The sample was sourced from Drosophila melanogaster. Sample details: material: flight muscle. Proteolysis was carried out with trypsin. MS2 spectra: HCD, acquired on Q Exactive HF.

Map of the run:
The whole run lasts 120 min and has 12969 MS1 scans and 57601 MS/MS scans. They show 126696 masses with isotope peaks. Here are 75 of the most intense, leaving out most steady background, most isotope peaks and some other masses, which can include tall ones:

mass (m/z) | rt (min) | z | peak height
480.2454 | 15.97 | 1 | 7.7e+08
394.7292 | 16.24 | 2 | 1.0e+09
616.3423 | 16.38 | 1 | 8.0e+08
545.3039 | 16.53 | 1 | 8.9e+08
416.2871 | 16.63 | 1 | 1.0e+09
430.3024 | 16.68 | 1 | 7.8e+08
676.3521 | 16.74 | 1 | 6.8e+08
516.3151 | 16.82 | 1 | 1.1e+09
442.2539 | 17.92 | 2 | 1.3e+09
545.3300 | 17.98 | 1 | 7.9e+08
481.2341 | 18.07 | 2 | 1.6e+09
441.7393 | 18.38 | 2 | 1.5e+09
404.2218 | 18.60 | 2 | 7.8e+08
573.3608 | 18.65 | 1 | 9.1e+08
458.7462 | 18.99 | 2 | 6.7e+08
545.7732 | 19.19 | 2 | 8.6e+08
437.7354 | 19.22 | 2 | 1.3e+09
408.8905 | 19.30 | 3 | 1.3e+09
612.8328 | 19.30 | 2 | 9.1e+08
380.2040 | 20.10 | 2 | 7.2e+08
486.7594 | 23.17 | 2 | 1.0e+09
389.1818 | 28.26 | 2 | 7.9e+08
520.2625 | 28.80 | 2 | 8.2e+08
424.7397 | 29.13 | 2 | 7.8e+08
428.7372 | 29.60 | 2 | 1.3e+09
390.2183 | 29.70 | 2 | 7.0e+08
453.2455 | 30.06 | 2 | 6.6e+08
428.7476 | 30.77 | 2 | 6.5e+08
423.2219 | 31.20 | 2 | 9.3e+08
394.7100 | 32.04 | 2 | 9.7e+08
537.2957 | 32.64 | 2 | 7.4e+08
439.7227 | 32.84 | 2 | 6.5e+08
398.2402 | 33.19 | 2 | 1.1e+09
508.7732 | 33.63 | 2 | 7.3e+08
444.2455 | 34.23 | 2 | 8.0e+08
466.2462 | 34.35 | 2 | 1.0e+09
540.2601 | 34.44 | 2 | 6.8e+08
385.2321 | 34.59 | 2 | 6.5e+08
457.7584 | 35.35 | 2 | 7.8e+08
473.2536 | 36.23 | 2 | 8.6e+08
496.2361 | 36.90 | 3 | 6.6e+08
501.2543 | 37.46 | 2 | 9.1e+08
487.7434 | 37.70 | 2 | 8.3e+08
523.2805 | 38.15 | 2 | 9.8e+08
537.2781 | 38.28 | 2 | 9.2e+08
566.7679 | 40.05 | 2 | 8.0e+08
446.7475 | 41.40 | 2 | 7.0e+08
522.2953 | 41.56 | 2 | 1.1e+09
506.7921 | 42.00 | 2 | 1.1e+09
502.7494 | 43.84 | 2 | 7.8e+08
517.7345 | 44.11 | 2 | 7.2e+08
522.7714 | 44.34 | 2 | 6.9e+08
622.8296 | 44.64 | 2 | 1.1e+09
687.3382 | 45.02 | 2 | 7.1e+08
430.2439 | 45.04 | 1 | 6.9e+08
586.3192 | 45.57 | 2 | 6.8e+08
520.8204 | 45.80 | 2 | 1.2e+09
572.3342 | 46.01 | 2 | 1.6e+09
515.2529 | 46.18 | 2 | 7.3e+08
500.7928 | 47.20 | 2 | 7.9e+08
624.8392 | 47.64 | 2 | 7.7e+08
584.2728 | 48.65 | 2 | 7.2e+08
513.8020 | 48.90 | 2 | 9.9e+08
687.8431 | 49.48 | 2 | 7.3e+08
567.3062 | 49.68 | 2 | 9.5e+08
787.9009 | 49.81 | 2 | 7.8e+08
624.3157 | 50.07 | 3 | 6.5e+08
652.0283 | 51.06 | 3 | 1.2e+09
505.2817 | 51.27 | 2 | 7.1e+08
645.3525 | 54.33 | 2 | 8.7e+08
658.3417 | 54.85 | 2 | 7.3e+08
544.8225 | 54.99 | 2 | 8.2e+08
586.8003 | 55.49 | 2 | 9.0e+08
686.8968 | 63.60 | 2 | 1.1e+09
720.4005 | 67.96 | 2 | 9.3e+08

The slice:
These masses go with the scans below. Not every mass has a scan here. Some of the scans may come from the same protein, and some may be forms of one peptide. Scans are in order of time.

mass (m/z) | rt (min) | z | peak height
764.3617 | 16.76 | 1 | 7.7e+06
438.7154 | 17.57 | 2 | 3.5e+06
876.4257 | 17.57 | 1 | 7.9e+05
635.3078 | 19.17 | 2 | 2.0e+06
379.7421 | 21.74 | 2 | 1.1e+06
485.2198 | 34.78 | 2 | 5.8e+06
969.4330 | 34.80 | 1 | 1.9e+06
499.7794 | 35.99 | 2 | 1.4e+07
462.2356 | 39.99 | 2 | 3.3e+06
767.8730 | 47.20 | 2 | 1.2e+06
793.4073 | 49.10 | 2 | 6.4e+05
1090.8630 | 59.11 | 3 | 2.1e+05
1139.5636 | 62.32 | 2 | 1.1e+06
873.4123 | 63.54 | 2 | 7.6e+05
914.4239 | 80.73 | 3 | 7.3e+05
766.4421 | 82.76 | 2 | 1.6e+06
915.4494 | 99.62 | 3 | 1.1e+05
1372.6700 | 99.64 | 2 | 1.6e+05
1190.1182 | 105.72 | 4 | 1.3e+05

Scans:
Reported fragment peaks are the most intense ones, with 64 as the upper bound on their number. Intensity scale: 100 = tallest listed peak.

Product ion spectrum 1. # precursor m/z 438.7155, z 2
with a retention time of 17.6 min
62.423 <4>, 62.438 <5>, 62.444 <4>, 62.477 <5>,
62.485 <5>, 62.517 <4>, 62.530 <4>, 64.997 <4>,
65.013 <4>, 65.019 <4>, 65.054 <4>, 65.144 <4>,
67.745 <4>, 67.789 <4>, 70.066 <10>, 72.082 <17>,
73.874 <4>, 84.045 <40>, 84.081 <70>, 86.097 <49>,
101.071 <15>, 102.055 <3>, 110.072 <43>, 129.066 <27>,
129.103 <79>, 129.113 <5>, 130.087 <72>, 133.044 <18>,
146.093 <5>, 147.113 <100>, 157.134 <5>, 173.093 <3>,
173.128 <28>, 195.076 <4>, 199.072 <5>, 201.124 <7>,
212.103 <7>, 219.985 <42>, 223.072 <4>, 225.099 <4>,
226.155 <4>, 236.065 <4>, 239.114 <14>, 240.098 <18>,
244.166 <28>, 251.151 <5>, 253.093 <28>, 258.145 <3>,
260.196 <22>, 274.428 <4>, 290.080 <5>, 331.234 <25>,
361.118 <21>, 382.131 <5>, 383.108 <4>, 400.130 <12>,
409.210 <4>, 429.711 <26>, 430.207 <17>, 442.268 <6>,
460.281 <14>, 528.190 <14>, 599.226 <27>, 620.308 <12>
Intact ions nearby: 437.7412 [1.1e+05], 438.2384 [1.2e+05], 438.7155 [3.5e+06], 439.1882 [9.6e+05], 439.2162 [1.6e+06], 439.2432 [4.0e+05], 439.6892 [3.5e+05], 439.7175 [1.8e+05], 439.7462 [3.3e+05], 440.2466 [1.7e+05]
Call: QQC[Carbamidomethyl]EAIK
Probability: 0.99
Protein: LD06441p (mRpS35, Q9VZX6)
Fragment matches:
y1 147.113
y1-H2O 129.103
y1-NH3 130.087
imm K-NH3 84.081
imm L/I 86.097
imm E-H2O 84.045
b5-H2O 599.226
parent-H2O^2+ 429.711
y3 331.234
y2 260.196
int. C[Carbamidomethyl]EA 361.118
b2-NH3 240.098
imm C(cam) 133.044
parent-NH3^2+ 430.207
a1 101.071
y4 460.281
b4-H2O 528.190
b2-H2O 239.114
y5 620.308
b3-NH3 400.130
y4-H2O 442.268
int. C[Carbamidomethyl]E 290.080
imm E 102.055

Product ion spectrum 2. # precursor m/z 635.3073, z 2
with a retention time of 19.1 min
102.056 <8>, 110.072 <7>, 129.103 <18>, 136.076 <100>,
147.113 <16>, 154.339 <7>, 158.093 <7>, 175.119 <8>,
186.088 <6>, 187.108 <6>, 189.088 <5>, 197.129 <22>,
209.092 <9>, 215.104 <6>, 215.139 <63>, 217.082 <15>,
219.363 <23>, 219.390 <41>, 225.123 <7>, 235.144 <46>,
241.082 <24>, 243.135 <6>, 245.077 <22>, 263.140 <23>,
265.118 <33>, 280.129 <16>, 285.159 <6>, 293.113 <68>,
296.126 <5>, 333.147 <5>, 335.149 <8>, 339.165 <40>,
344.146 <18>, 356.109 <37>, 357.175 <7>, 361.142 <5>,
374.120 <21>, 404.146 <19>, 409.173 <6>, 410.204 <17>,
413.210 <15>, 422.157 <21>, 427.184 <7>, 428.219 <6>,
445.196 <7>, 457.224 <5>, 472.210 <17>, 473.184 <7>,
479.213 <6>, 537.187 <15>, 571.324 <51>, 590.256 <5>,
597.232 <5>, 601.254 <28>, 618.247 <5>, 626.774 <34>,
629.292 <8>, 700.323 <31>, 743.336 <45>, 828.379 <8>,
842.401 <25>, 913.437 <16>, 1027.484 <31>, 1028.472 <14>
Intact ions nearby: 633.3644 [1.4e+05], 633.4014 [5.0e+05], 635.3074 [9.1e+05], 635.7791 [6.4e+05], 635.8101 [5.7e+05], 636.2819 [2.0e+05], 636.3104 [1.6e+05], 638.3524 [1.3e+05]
Call: EINAVNSEHEK
Probability: 0.99
Protein: Insulin-degrading enzyme (Ide, P22817)
Fragment matches:
a2 215.139
y6 743.336
b3-H2O 339.165
y9 1027.484
y7 842.401
y1-H2O 129.103
b4-H2O 410.204
y8 913.437
y1 147.113
y3 413.210
y5 629.292
a1 102.056
b2-H2O 225.123
imm H 110.072
b3 357.175
b4 428.219
int. NAV 285.159
b2 243.135
y8^2+ 457.224
Probably co-isolated: EPSEQVEHC[Carbamidomethyl]R/2 at m/z 635.78, with y1 175.119, y2 335.149, y3 472.210, y4 601.254, y5 700.323, y6 828.379

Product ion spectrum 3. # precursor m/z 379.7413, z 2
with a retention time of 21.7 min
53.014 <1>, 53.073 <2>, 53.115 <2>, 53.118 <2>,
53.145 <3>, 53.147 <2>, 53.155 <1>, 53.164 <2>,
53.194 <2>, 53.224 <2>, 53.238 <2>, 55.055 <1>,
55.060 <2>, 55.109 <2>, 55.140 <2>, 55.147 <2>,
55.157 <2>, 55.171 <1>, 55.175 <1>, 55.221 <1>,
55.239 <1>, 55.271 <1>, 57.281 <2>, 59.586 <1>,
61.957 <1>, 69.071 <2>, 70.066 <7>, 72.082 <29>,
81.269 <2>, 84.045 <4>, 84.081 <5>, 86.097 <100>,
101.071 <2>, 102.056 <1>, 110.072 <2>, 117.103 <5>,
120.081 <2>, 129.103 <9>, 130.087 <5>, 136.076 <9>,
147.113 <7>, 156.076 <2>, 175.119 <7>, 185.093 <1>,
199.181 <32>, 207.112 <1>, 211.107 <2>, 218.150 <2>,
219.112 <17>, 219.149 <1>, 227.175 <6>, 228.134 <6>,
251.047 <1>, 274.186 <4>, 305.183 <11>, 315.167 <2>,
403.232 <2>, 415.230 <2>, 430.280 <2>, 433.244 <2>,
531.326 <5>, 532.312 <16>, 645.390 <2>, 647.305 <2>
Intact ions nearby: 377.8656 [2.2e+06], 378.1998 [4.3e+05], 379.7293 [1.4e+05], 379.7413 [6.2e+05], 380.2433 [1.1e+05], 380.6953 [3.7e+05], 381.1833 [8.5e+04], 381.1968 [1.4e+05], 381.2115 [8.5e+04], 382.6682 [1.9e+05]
Call: IIVQSAK
Probability: 0.99
Protein: Insulin-degrading enzyme (Ide, P22817)
Fragment matches:
imm L/I 86.097
a2 199.181
imm V 72.082
y5 532.312
y3 305.183
y1-H2O 129.103
y1 147.113
b2 227.175
int. VQ 228.134
imm K-NH3 84.081
y1-NH3 130.087
imm Q-NH3 84.045
imm Q 101.071
y4 433.244
y6 645.390
y4-H2O 415.230
int. VQS 315.167
y2 218.150

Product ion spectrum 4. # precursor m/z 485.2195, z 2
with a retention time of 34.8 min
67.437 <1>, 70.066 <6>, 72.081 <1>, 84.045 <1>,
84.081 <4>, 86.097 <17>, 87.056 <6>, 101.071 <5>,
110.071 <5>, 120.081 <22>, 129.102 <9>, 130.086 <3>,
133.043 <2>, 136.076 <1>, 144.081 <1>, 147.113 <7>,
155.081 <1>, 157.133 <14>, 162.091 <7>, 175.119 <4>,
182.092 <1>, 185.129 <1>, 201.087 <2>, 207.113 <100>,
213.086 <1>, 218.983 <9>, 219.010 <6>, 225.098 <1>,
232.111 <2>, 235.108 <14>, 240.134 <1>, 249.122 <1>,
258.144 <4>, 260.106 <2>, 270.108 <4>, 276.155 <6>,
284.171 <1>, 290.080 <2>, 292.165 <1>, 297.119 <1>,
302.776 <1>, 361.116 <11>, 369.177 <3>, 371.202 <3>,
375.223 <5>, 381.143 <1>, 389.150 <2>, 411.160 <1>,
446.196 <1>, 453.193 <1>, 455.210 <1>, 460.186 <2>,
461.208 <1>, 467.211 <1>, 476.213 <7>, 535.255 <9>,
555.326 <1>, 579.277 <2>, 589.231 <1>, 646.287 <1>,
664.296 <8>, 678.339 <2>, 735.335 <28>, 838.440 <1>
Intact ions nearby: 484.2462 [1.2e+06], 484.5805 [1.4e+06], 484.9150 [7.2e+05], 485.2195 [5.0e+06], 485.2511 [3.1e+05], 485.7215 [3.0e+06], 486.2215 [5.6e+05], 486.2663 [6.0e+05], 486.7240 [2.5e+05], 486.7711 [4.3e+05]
Call: SFAEC[Carbamidomethyl]VEK
Probability: 0.99
Protein: LD06441p (mRpS35, Q9VZX6)
Fragment matches:
a2 207.113
y6 735.335
imm F 120.081
b2 235.108
int. AEC[Carbamidomethyl] 361.116
y1-H2O 129.102
y4 535.255
y5 664.296
y1 147.113
parent-H2O^2+ 476.213
y2 276.155
y3 375.223
y2-H2O 258.144
imm K-NH3 84.081
y1-NH3 130.086
int. AEC[Carbamidomethyl]V 460.186
int. C[Carbamidomethyl]V-CO 232.111
int. EC[Carbamidomethyl]V 389.150
int. EC[Carbamidomethyl] 290.080
int. AE 201.087
imm C(cam) 133.043
int. C[Carbamidomethyl]V 260.106
imm V 72.081
y5-H2O 646.287
imm E-H2O 84.045

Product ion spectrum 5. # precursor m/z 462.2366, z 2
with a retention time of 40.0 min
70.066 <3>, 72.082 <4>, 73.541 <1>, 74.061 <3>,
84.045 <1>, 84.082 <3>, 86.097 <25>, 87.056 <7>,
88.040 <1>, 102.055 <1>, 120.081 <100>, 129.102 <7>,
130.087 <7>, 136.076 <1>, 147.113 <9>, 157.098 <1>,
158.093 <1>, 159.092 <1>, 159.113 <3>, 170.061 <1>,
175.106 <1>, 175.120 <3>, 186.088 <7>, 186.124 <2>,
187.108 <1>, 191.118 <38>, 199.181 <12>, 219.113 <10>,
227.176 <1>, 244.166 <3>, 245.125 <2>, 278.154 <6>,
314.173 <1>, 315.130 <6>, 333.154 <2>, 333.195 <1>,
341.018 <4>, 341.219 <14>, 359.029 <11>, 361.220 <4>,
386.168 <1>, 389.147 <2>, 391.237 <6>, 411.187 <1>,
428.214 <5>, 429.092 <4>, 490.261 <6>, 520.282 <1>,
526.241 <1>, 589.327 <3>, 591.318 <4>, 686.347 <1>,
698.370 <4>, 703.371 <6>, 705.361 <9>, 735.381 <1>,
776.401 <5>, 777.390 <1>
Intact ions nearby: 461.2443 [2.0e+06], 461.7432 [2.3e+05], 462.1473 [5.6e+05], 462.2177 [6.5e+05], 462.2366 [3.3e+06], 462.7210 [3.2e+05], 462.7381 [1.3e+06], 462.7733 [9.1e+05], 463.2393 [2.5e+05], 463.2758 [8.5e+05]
Call: FANAELMK
Probability: 0.99
Protein: LD06441p (mRpS35, Q9VZX6)
Fragment matches:
imm F 120.081
a2 191.118
imm L/I 86.097
b2 219.113
y1 147.113
y6 705.361
int. AN 186.088
y1-H2O 129.102
y1-NH3 130.087
imm N 87.056
y2 278.154
int. NAE 315.130
y3 391.237
y7 776.401
int. NAEL 428.214
y5 591.318
imm K-NH3 84.082
b3 333.154
int. AN-CO 158.093
imm E-H2O 84.045
imm E 102.055
int. AEL 314.173
int. ANAE 386.168
y4 520.282

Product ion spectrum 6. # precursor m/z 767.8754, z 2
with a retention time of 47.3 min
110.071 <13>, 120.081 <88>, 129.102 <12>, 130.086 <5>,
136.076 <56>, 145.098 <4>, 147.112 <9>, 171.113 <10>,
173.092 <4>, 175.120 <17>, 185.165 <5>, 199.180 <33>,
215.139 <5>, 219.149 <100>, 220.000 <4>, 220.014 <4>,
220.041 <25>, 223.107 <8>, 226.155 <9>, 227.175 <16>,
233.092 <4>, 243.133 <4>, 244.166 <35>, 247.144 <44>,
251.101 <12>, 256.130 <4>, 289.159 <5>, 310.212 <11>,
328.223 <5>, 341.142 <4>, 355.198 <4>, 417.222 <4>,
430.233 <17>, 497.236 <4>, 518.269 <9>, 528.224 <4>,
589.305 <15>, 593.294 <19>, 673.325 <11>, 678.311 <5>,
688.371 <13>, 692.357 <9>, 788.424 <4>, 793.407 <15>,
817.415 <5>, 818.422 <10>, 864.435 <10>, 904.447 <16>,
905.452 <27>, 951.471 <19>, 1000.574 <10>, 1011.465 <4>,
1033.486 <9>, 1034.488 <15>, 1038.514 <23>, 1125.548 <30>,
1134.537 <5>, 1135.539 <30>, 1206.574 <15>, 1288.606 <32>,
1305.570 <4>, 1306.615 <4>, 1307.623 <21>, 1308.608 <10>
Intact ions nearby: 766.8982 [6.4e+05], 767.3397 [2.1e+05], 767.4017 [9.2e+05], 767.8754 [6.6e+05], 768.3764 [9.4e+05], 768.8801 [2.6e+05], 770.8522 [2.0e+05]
Call: FVYSSSATVYGEPK
Probability: 0.99
Protein: UDP-glucose 4-epimerase (Gale, Q9W0P5)
Fragment matches:
a2 219.149
imm F 120.081
imm Y 136.076
b2 247.144
y2 244.166
y12 1288.606
y11 1125.548
y10 1038.514
y5 593.294
y9 951.471
y4 430.233
y7 793.407
int. YS 251.101
y1-H2O 129.102
y8 864.435
y2-H2O 226.155
y6 692.357
y1 147.112
int. YS-CO 223.107
y1-NH3 130.086
int. AT-CO 145.098
int. YS-H2O 233.092
b4 497.236
y3-H2O 355.198
int. AT 173.092
Probably co-isolated: LLTATESEVATQNR/2 at m/z 766.90, with y1 175.120, b2 227.175, b3 328.223, y3 417.222, y4 518.269, y5 589.305, y6 688.371, y7 817.415, y8 904.447, y9 1033.486, y10 1134.537

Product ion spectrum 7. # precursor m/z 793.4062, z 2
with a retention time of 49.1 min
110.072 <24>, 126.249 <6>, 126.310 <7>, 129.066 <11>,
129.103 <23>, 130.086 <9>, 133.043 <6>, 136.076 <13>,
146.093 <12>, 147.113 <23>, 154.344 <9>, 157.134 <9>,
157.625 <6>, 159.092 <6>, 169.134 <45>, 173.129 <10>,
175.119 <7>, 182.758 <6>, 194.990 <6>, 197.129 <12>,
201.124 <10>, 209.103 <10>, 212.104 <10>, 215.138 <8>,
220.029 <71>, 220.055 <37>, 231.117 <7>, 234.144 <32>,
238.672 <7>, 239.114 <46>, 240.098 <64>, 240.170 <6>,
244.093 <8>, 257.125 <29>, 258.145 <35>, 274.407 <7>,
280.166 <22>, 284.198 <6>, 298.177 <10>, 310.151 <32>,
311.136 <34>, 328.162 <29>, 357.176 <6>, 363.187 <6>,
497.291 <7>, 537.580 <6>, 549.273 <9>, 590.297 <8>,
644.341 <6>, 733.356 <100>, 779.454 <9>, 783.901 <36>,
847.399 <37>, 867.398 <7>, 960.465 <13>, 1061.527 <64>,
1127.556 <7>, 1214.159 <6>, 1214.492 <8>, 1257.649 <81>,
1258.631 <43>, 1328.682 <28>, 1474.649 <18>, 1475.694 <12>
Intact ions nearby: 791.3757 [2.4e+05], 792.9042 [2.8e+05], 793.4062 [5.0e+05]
Call: QQAPVTLNPSWESK isolated at M+1
Probability: 0.99
Protein: Equilibrative nucleoside transporter 2, isoform A (Ent2, Q9VMB6)
Fragment matches:
y6 733.356
y11 1257.649
y9 1061.527
b2-NH3 240.098
b2-H2O 239.114
int. PV-CO 169.134
y7 847.399
parent-H2O^2+ 783.901
b3-NH3 311.136
y2 234.144
b3-H2O 310.151
b3 328.162
b2 257.125
y12 1328.682
y1 147.113
y1-H2O 129.103
int. PVT-H2O 280.166
y8 960.465
int. PV 197.129
int. NP 212.104
int. VT-CO 173.129
int. PVT 298.177
int. VT 201.124
y1-NH3 130.086
y4 549.273
int. TL 215.138
y3 363.187
imm W 159.092

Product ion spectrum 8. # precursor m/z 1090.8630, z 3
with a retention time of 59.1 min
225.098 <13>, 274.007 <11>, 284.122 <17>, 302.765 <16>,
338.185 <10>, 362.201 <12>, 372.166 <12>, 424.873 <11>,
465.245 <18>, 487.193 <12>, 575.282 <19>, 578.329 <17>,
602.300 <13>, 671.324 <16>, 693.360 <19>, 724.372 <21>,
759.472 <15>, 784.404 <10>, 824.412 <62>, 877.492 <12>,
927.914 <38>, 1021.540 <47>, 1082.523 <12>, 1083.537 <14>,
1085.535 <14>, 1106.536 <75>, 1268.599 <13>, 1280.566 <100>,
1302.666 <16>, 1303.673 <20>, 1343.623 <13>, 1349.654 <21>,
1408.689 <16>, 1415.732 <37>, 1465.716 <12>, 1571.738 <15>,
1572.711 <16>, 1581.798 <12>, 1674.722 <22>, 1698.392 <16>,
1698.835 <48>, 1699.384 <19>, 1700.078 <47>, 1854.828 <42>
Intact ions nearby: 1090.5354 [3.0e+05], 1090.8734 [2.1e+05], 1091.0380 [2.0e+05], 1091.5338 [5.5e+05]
Call: EVVHIDIANDPVLPADYKPDEDPTTYQSK isolated at M+1
Probability: 0.90
Protein: SD01527p (vib, Q8T3L2)
Fragment matches:
y11 1280.566
b10 1106.536
y7 824.412
y16 1854.828
y16^2+ 927.914
b13 1415.732
b12 M+1 1303.673
int. PADYK 575.282
b6 693.360
b4 465.245
int. PAD 284.122
b5 578.329
b12 1302.666
y13 1571.738
b11^2+ 602.300
b8 877.492
y3 362.201
y19^2+ 1082.523

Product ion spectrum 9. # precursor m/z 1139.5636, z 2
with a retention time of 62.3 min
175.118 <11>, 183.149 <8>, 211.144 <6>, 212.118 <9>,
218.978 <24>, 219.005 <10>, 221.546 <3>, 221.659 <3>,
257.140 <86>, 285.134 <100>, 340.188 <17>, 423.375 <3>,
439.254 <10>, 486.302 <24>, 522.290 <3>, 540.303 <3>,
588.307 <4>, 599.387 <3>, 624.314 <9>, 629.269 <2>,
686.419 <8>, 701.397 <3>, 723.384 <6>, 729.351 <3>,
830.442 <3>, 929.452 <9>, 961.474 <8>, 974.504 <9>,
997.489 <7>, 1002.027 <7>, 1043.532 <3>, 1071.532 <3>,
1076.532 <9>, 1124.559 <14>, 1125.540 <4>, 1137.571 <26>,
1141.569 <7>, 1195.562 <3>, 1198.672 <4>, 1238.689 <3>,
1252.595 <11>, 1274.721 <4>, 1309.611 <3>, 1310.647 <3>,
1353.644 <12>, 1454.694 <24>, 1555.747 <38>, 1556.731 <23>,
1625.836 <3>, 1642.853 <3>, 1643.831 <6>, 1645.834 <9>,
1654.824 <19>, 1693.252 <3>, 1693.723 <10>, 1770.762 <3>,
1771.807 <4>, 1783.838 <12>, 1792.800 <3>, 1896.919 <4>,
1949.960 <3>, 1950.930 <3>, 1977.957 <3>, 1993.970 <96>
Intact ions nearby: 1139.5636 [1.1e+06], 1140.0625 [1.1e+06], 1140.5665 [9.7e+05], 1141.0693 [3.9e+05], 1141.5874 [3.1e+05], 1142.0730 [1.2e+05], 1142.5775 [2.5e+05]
Call: HFPLEVTTTDYC[Carbamidomethyl]QSLPTIR
Probability: 0.99
Protein: LD06441p (mRpS35, Q9VZX6)
Fragment matches:
b2 285.134
y17 1993.970
a2 257.140
y13 1555.747
y9 1137.571
y4 486.302
y12 1454.694
y14 1654.824
int. PLE 340.188
y11 1353.644
y15 1783.838
y10 1252.595
y1 175.118
int. PLEV 439.254
b5 624.314
y8 974.504
y6 686.419
int. PL-CO 183.149
y17^2+ 997.489
int. PL 211.144
b6 723.384
y16 1896.919
b15 1792.800
int. PLEVT 540.303
y5 599.387

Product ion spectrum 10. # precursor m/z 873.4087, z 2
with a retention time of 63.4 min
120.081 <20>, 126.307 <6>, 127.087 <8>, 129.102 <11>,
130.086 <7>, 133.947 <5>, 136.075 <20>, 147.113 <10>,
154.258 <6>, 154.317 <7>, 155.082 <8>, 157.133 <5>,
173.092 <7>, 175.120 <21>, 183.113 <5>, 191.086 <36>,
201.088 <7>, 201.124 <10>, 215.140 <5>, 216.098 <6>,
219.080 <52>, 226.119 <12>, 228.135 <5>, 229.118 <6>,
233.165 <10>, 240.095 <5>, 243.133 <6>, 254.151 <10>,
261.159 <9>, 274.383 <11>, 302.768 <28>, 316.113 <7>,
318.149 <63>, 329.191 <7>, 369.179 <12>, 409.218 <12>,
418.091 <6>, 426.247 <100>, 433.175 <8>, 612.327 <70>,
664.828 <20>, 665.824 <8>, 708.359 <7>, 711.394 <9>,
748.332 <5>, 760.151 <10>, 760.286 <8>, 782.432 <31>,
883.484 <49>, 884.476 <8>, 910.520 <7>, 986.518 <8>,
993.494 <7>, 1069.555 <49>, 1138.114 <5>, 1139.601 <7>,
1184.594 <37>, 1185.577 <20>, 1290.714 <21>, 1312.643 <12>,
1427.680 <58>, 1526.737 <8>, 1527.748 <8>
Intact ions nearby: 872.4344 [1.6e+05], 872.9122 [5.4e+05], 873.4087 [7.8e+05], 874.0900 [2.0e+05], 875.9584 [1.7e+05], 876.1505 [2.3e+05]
Call: M[Oxidation]AVDQDWTAVWPGPR isolated at M+1
Probability: 0.99
Protein: LD06441p (mRpS35, Q9VZX6)
Fragment matches:
y4 426.247
y5 612.327
b3 318.149
y12 1427.680
b2 219.080
y8 883.484
y9 1069.555
y10 1184.594
a2 191.086
y7 782.432
y1 175.120
b4-CH4SO 369.179
y11 1312.643
y4-NH3 409.218
b3-CH4SO 254.151
y6 711.394
y13 M+1 1527.748
b4 433.175
y13 1526.737
b2-CH4SO 155.082
int. TA 173.092
y3 329.191

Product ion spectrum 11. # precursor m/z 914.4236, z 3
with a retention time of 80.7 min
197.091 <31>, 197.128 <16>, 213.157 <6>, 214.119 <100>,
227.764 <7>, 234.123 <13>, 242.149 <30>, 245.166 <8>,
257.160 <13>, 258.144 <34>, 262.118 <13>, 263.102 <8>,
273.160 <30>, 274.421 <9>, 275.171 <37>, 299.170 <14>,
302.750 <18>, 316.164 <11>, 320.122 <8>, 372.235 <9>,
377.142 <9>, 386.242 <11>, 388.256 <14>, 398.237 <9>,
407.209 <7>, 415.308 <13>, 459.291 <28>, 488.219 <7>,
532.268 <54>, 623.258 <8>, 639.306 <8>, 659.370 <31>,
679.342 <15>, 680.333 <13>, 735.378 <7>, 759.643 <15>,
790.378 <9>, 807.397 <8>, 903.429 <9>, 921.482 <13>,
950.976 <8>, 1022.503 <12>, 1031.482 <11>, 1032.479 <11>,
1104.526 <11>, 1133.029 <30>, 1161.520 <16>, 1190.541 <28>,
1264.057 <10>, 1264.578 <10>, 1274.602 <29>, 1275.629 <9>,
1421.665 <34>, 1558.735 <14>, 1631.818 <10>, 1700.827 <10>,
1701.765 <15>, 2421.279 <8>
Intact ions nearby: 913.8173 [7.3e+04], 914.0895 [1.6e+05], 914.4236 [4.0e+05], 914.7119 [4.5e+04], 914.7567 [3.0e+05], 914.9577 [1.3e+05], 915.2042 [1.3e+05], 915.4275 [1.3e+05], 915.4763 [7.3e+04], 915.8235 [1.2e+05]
Call: VNFDGFC[Carbamidomethyl]SIAAHFLEEEDAEAIQK isolated at M+1
Probability: 0.99
Protein: GEO07854p1 (TpnC25D, Q9VMT2)
Fragment matches:
b2 214.119
y2 275.171
y2-NH3 258.144
y12 1421.665
y6 659.370
b2-NH3 197.091
y20^2+ 1133.029
int. IQ 242.149
y11 1274.602
y21^2+ 1190.541
y4 459.291
y10 1161.520
y3 388.256
y13 1558.735
int. NF-CO 234.123
y2-H2O 257.160
int. NF 262.118
y19^2+ 1104.526
y9 1032.479
y15 1700.827
y22^2+ 1264.057
y8 903.429
int. NFD 377.142
b14^2+ 790.378
int. FD 263.102
y17^2+ 950.976
int. FDG 320.122

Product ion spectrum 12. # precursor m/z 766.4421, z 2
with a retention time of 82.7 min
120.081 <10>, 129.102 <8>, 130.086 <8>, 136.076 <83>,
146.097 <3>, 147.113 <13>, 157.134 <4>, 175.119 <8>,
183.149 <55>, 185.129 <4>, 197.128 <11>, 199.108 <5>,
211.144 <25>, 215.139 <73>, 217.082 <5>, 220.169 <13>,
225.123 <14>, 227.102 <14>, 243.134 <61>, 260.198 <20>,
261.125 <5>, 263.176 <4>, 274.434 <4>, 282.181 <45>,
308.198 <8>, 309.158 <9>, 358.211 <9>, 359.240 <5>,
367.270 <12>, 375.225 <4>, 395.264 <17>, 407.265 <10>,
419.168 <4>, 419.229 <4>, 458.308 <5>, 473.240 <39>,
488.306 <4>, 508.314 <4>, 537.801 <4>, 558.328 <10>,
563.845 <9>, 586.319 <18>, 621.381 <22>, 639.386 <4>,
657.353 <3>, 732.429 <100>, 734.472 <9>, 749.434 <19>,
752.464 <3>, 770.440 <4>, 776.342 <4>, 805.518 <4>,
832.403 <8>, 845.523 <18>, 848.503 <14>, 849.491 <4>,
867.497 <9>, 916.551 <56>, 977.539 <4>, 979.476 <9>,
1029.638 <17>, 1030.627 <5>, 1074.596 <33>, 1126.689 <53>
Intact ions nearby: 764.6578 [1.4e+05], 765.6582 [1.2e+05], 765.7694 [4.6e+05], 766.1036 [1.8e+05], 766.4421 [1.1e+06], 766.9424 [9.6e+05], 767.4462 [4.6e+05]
Call: ELYPIALPFLDIK
Probability: 0.99
Protein: Insulin-degrading enzyme (Ide, P22817)
Fragment matches:
y6 732.429
imm Y 136.076
a2 215.139
b2 243.134
y8 916.551
int. PI-CO 183.149
y10 1126.689
int. PIA 282.181
int. PFLD 473.240
int. PI 211.144
y2 260.198
y7 845.523
y9 1029.638
int. PIAL 395.264
b2-H2O 225.123
y1 147.113
imm F 120.081
int. LPF 358.211
y10^2+ 563.845
y1-NH3 130.086
y1-H2O 129.102
int. YP 261.125
y4 488.306
y3 375.225
int. PIALPF 639.386
int. IA-CO 157.134
int. IA 185.129

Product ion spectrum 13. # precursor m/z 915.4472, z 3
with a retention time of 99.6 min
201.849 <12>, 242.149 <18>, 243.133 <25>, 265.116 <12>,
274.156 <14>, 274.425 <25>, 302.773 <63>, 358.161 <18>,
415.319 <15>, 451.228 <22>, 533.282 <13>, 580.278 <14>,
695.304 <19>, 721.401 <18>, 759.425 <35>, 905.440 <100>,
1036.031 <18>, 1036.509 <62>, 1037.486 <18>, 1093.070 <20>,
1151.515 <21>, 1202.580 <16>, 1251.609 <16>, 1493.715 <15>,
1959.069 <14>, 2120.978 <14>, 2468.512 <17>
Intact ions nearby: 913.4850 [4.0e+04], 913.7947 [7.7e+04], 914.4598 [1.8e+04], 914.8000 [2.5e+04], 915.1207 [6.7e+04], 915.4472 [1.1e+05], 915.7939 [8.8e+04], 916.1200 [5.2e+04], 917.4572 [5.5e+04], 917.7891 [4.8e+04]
Call: IEN[Deamidated]FLQTYLQVIEDMPLDEFER isolated at M+1
Probability: 0.85
Protein: Insulin-degrading enzyme (Ide, P22817)
Fragment matches:
y7 905.440
b2 243.133
y3 451.228
y9 1151.515
y5 695.304
b3 358.161
b10 1251.609
y4 580.278

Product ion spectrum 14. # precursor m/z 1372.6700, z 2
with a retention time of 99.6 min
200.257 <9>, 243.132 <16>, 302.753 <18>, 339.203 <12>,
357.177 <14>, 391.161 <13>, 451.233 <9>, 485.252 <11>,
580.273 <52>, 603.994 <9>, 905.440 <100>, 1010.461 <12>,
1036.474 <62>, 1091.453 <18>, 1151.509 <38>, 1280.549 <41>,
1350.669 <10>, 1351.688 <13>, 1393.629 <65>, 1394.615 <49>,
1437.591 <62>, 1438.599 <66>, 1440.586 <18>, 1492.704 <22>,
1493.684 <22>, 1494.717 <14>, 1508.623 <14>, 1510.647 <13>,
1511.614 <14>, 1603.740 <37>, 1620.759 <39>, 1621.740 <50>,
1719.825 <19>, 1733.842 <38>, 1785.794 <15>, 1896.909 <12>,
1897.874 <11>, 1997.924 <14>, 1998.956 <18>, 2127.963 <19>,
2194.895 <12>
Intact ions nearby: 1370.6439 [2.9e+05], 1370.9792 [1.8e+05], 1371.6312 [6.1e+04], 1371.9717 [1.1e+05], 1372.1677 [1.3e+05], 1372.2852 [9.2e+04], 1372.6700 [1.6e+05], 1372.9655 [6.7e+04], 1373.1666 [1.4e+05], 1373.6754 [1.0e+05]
Call: IENFLQTYLQVIEDMPLDEFER isolated at M+2
Probability: 0.85
Next best: IENFLQ[Deamidated]TYLQVIEDMPLDEFER isolated at M+1 (0.15)
Deamidation and a 13C precursor both add about 1 Da.
Protein: Insulin-degrading enzyme (Ide, P22817)
Fragment matches under the best match:
y7 905.440
y11 1393.629
y8 1036.474
y4 580.273
y10 1280.549
y13 1620.759
y14 1733.842
y9 1151.509
y13-NH3 1603.740
y12 1492.704
b2 243.132
b3 357.177
int. ENF 391.161
y15 1896.909
y3 451.233

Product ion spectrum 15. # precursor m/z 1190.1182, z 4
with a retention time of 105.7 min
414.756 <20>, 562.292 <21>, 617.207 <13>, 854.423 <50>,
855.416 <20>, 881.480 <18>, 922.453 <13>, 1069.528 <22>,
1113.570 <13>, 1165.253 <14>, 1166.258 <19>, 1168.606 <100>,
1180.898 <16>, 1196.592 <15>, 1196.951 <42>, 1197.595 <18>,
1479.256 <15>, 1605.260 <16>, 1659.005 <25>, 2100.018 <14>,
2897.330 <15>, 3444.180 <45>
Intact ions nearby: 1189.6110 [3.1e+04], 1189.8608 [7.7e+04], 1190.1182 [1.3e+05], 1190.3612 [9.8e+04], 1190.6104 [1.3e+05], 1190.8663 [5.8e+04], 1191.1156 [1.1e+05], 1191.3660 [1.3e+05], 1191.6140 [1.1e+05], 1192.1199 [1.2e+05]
Call: unknown

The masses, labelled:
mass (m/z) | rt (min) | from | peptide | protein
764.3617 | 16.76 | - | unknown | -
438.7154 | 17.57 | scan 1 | QQC[Carbamidomethyl]EAIK | mRpS35
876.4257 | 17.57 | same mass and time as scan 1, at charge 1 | QQC[Carbamidomethyl]EAIK | mRpS35
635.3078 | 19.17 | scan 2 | EINAVNSEHEK | Ide
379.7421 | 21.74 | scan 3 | IIVQSAK | Ide
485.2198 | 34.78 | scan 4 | SFAEC[Carbamidomethyl]VEK | mRpS35
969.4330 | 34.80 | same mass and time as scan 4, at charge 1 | SFAEC[Carbamidomethyl]VEK | mRpS35
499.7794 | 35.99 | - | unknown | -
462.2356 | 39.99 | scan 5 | FANAELMK | mRpS35
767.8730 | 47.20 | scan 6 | FVYSSSATVYGEPK | Gale
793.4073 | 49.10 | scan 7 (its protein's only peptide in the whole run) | QQAPVTLNPSWESK isolated at M+1 | Ent2 (rests on one peptide)
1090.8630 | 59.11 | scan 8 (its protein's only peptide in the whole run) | EVVHIDIANDPVLPADYKPDEDPTTYQSK isolated at M+1 | vib (rests on one peptide)
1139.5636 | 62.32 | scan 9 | HFPLEVTTTDYC[Carbamidomethyl]QSLPTIR | mRpS35
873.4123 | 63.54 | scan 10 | M[Oxidation]AVDQDWTAVWPGPR isolated at M+1 | mRpS35
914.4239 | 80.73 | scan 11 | VNFDGFC[Carbamidomethyl]SIAAHFLEEEDAEAIQK isolated at M+1 | TpnC25D
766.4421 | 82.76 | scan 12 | ELYPIALPFLDIK | Ide
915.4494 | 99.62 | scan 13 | IEN[Deamidated]FLQTYLQVIEDMPLDEFER isolated at M+1 | Ide
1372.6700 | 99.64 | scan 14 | IENFLQTYLQVIEDMPLDEFER isolated at M+2 | Ide
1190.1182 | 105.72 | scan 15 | unknown | -

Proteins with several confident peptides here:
- Scans 1, 4, 5, 9 and 10: 5 peptides of LD06441p (mRpS35, Q9VZX6). These scans cover residues 72-86, 112-119, 133-139, 158-176 and 294-301 of its 326 residues.
- Scans 2, 3, 12, 13 and 14: 4 peptides of Insulin-degrading enzyme (Ide, P22817). These scans cover residues 155-165, 822-828, 837-858 and 970-982 of its 990 residues.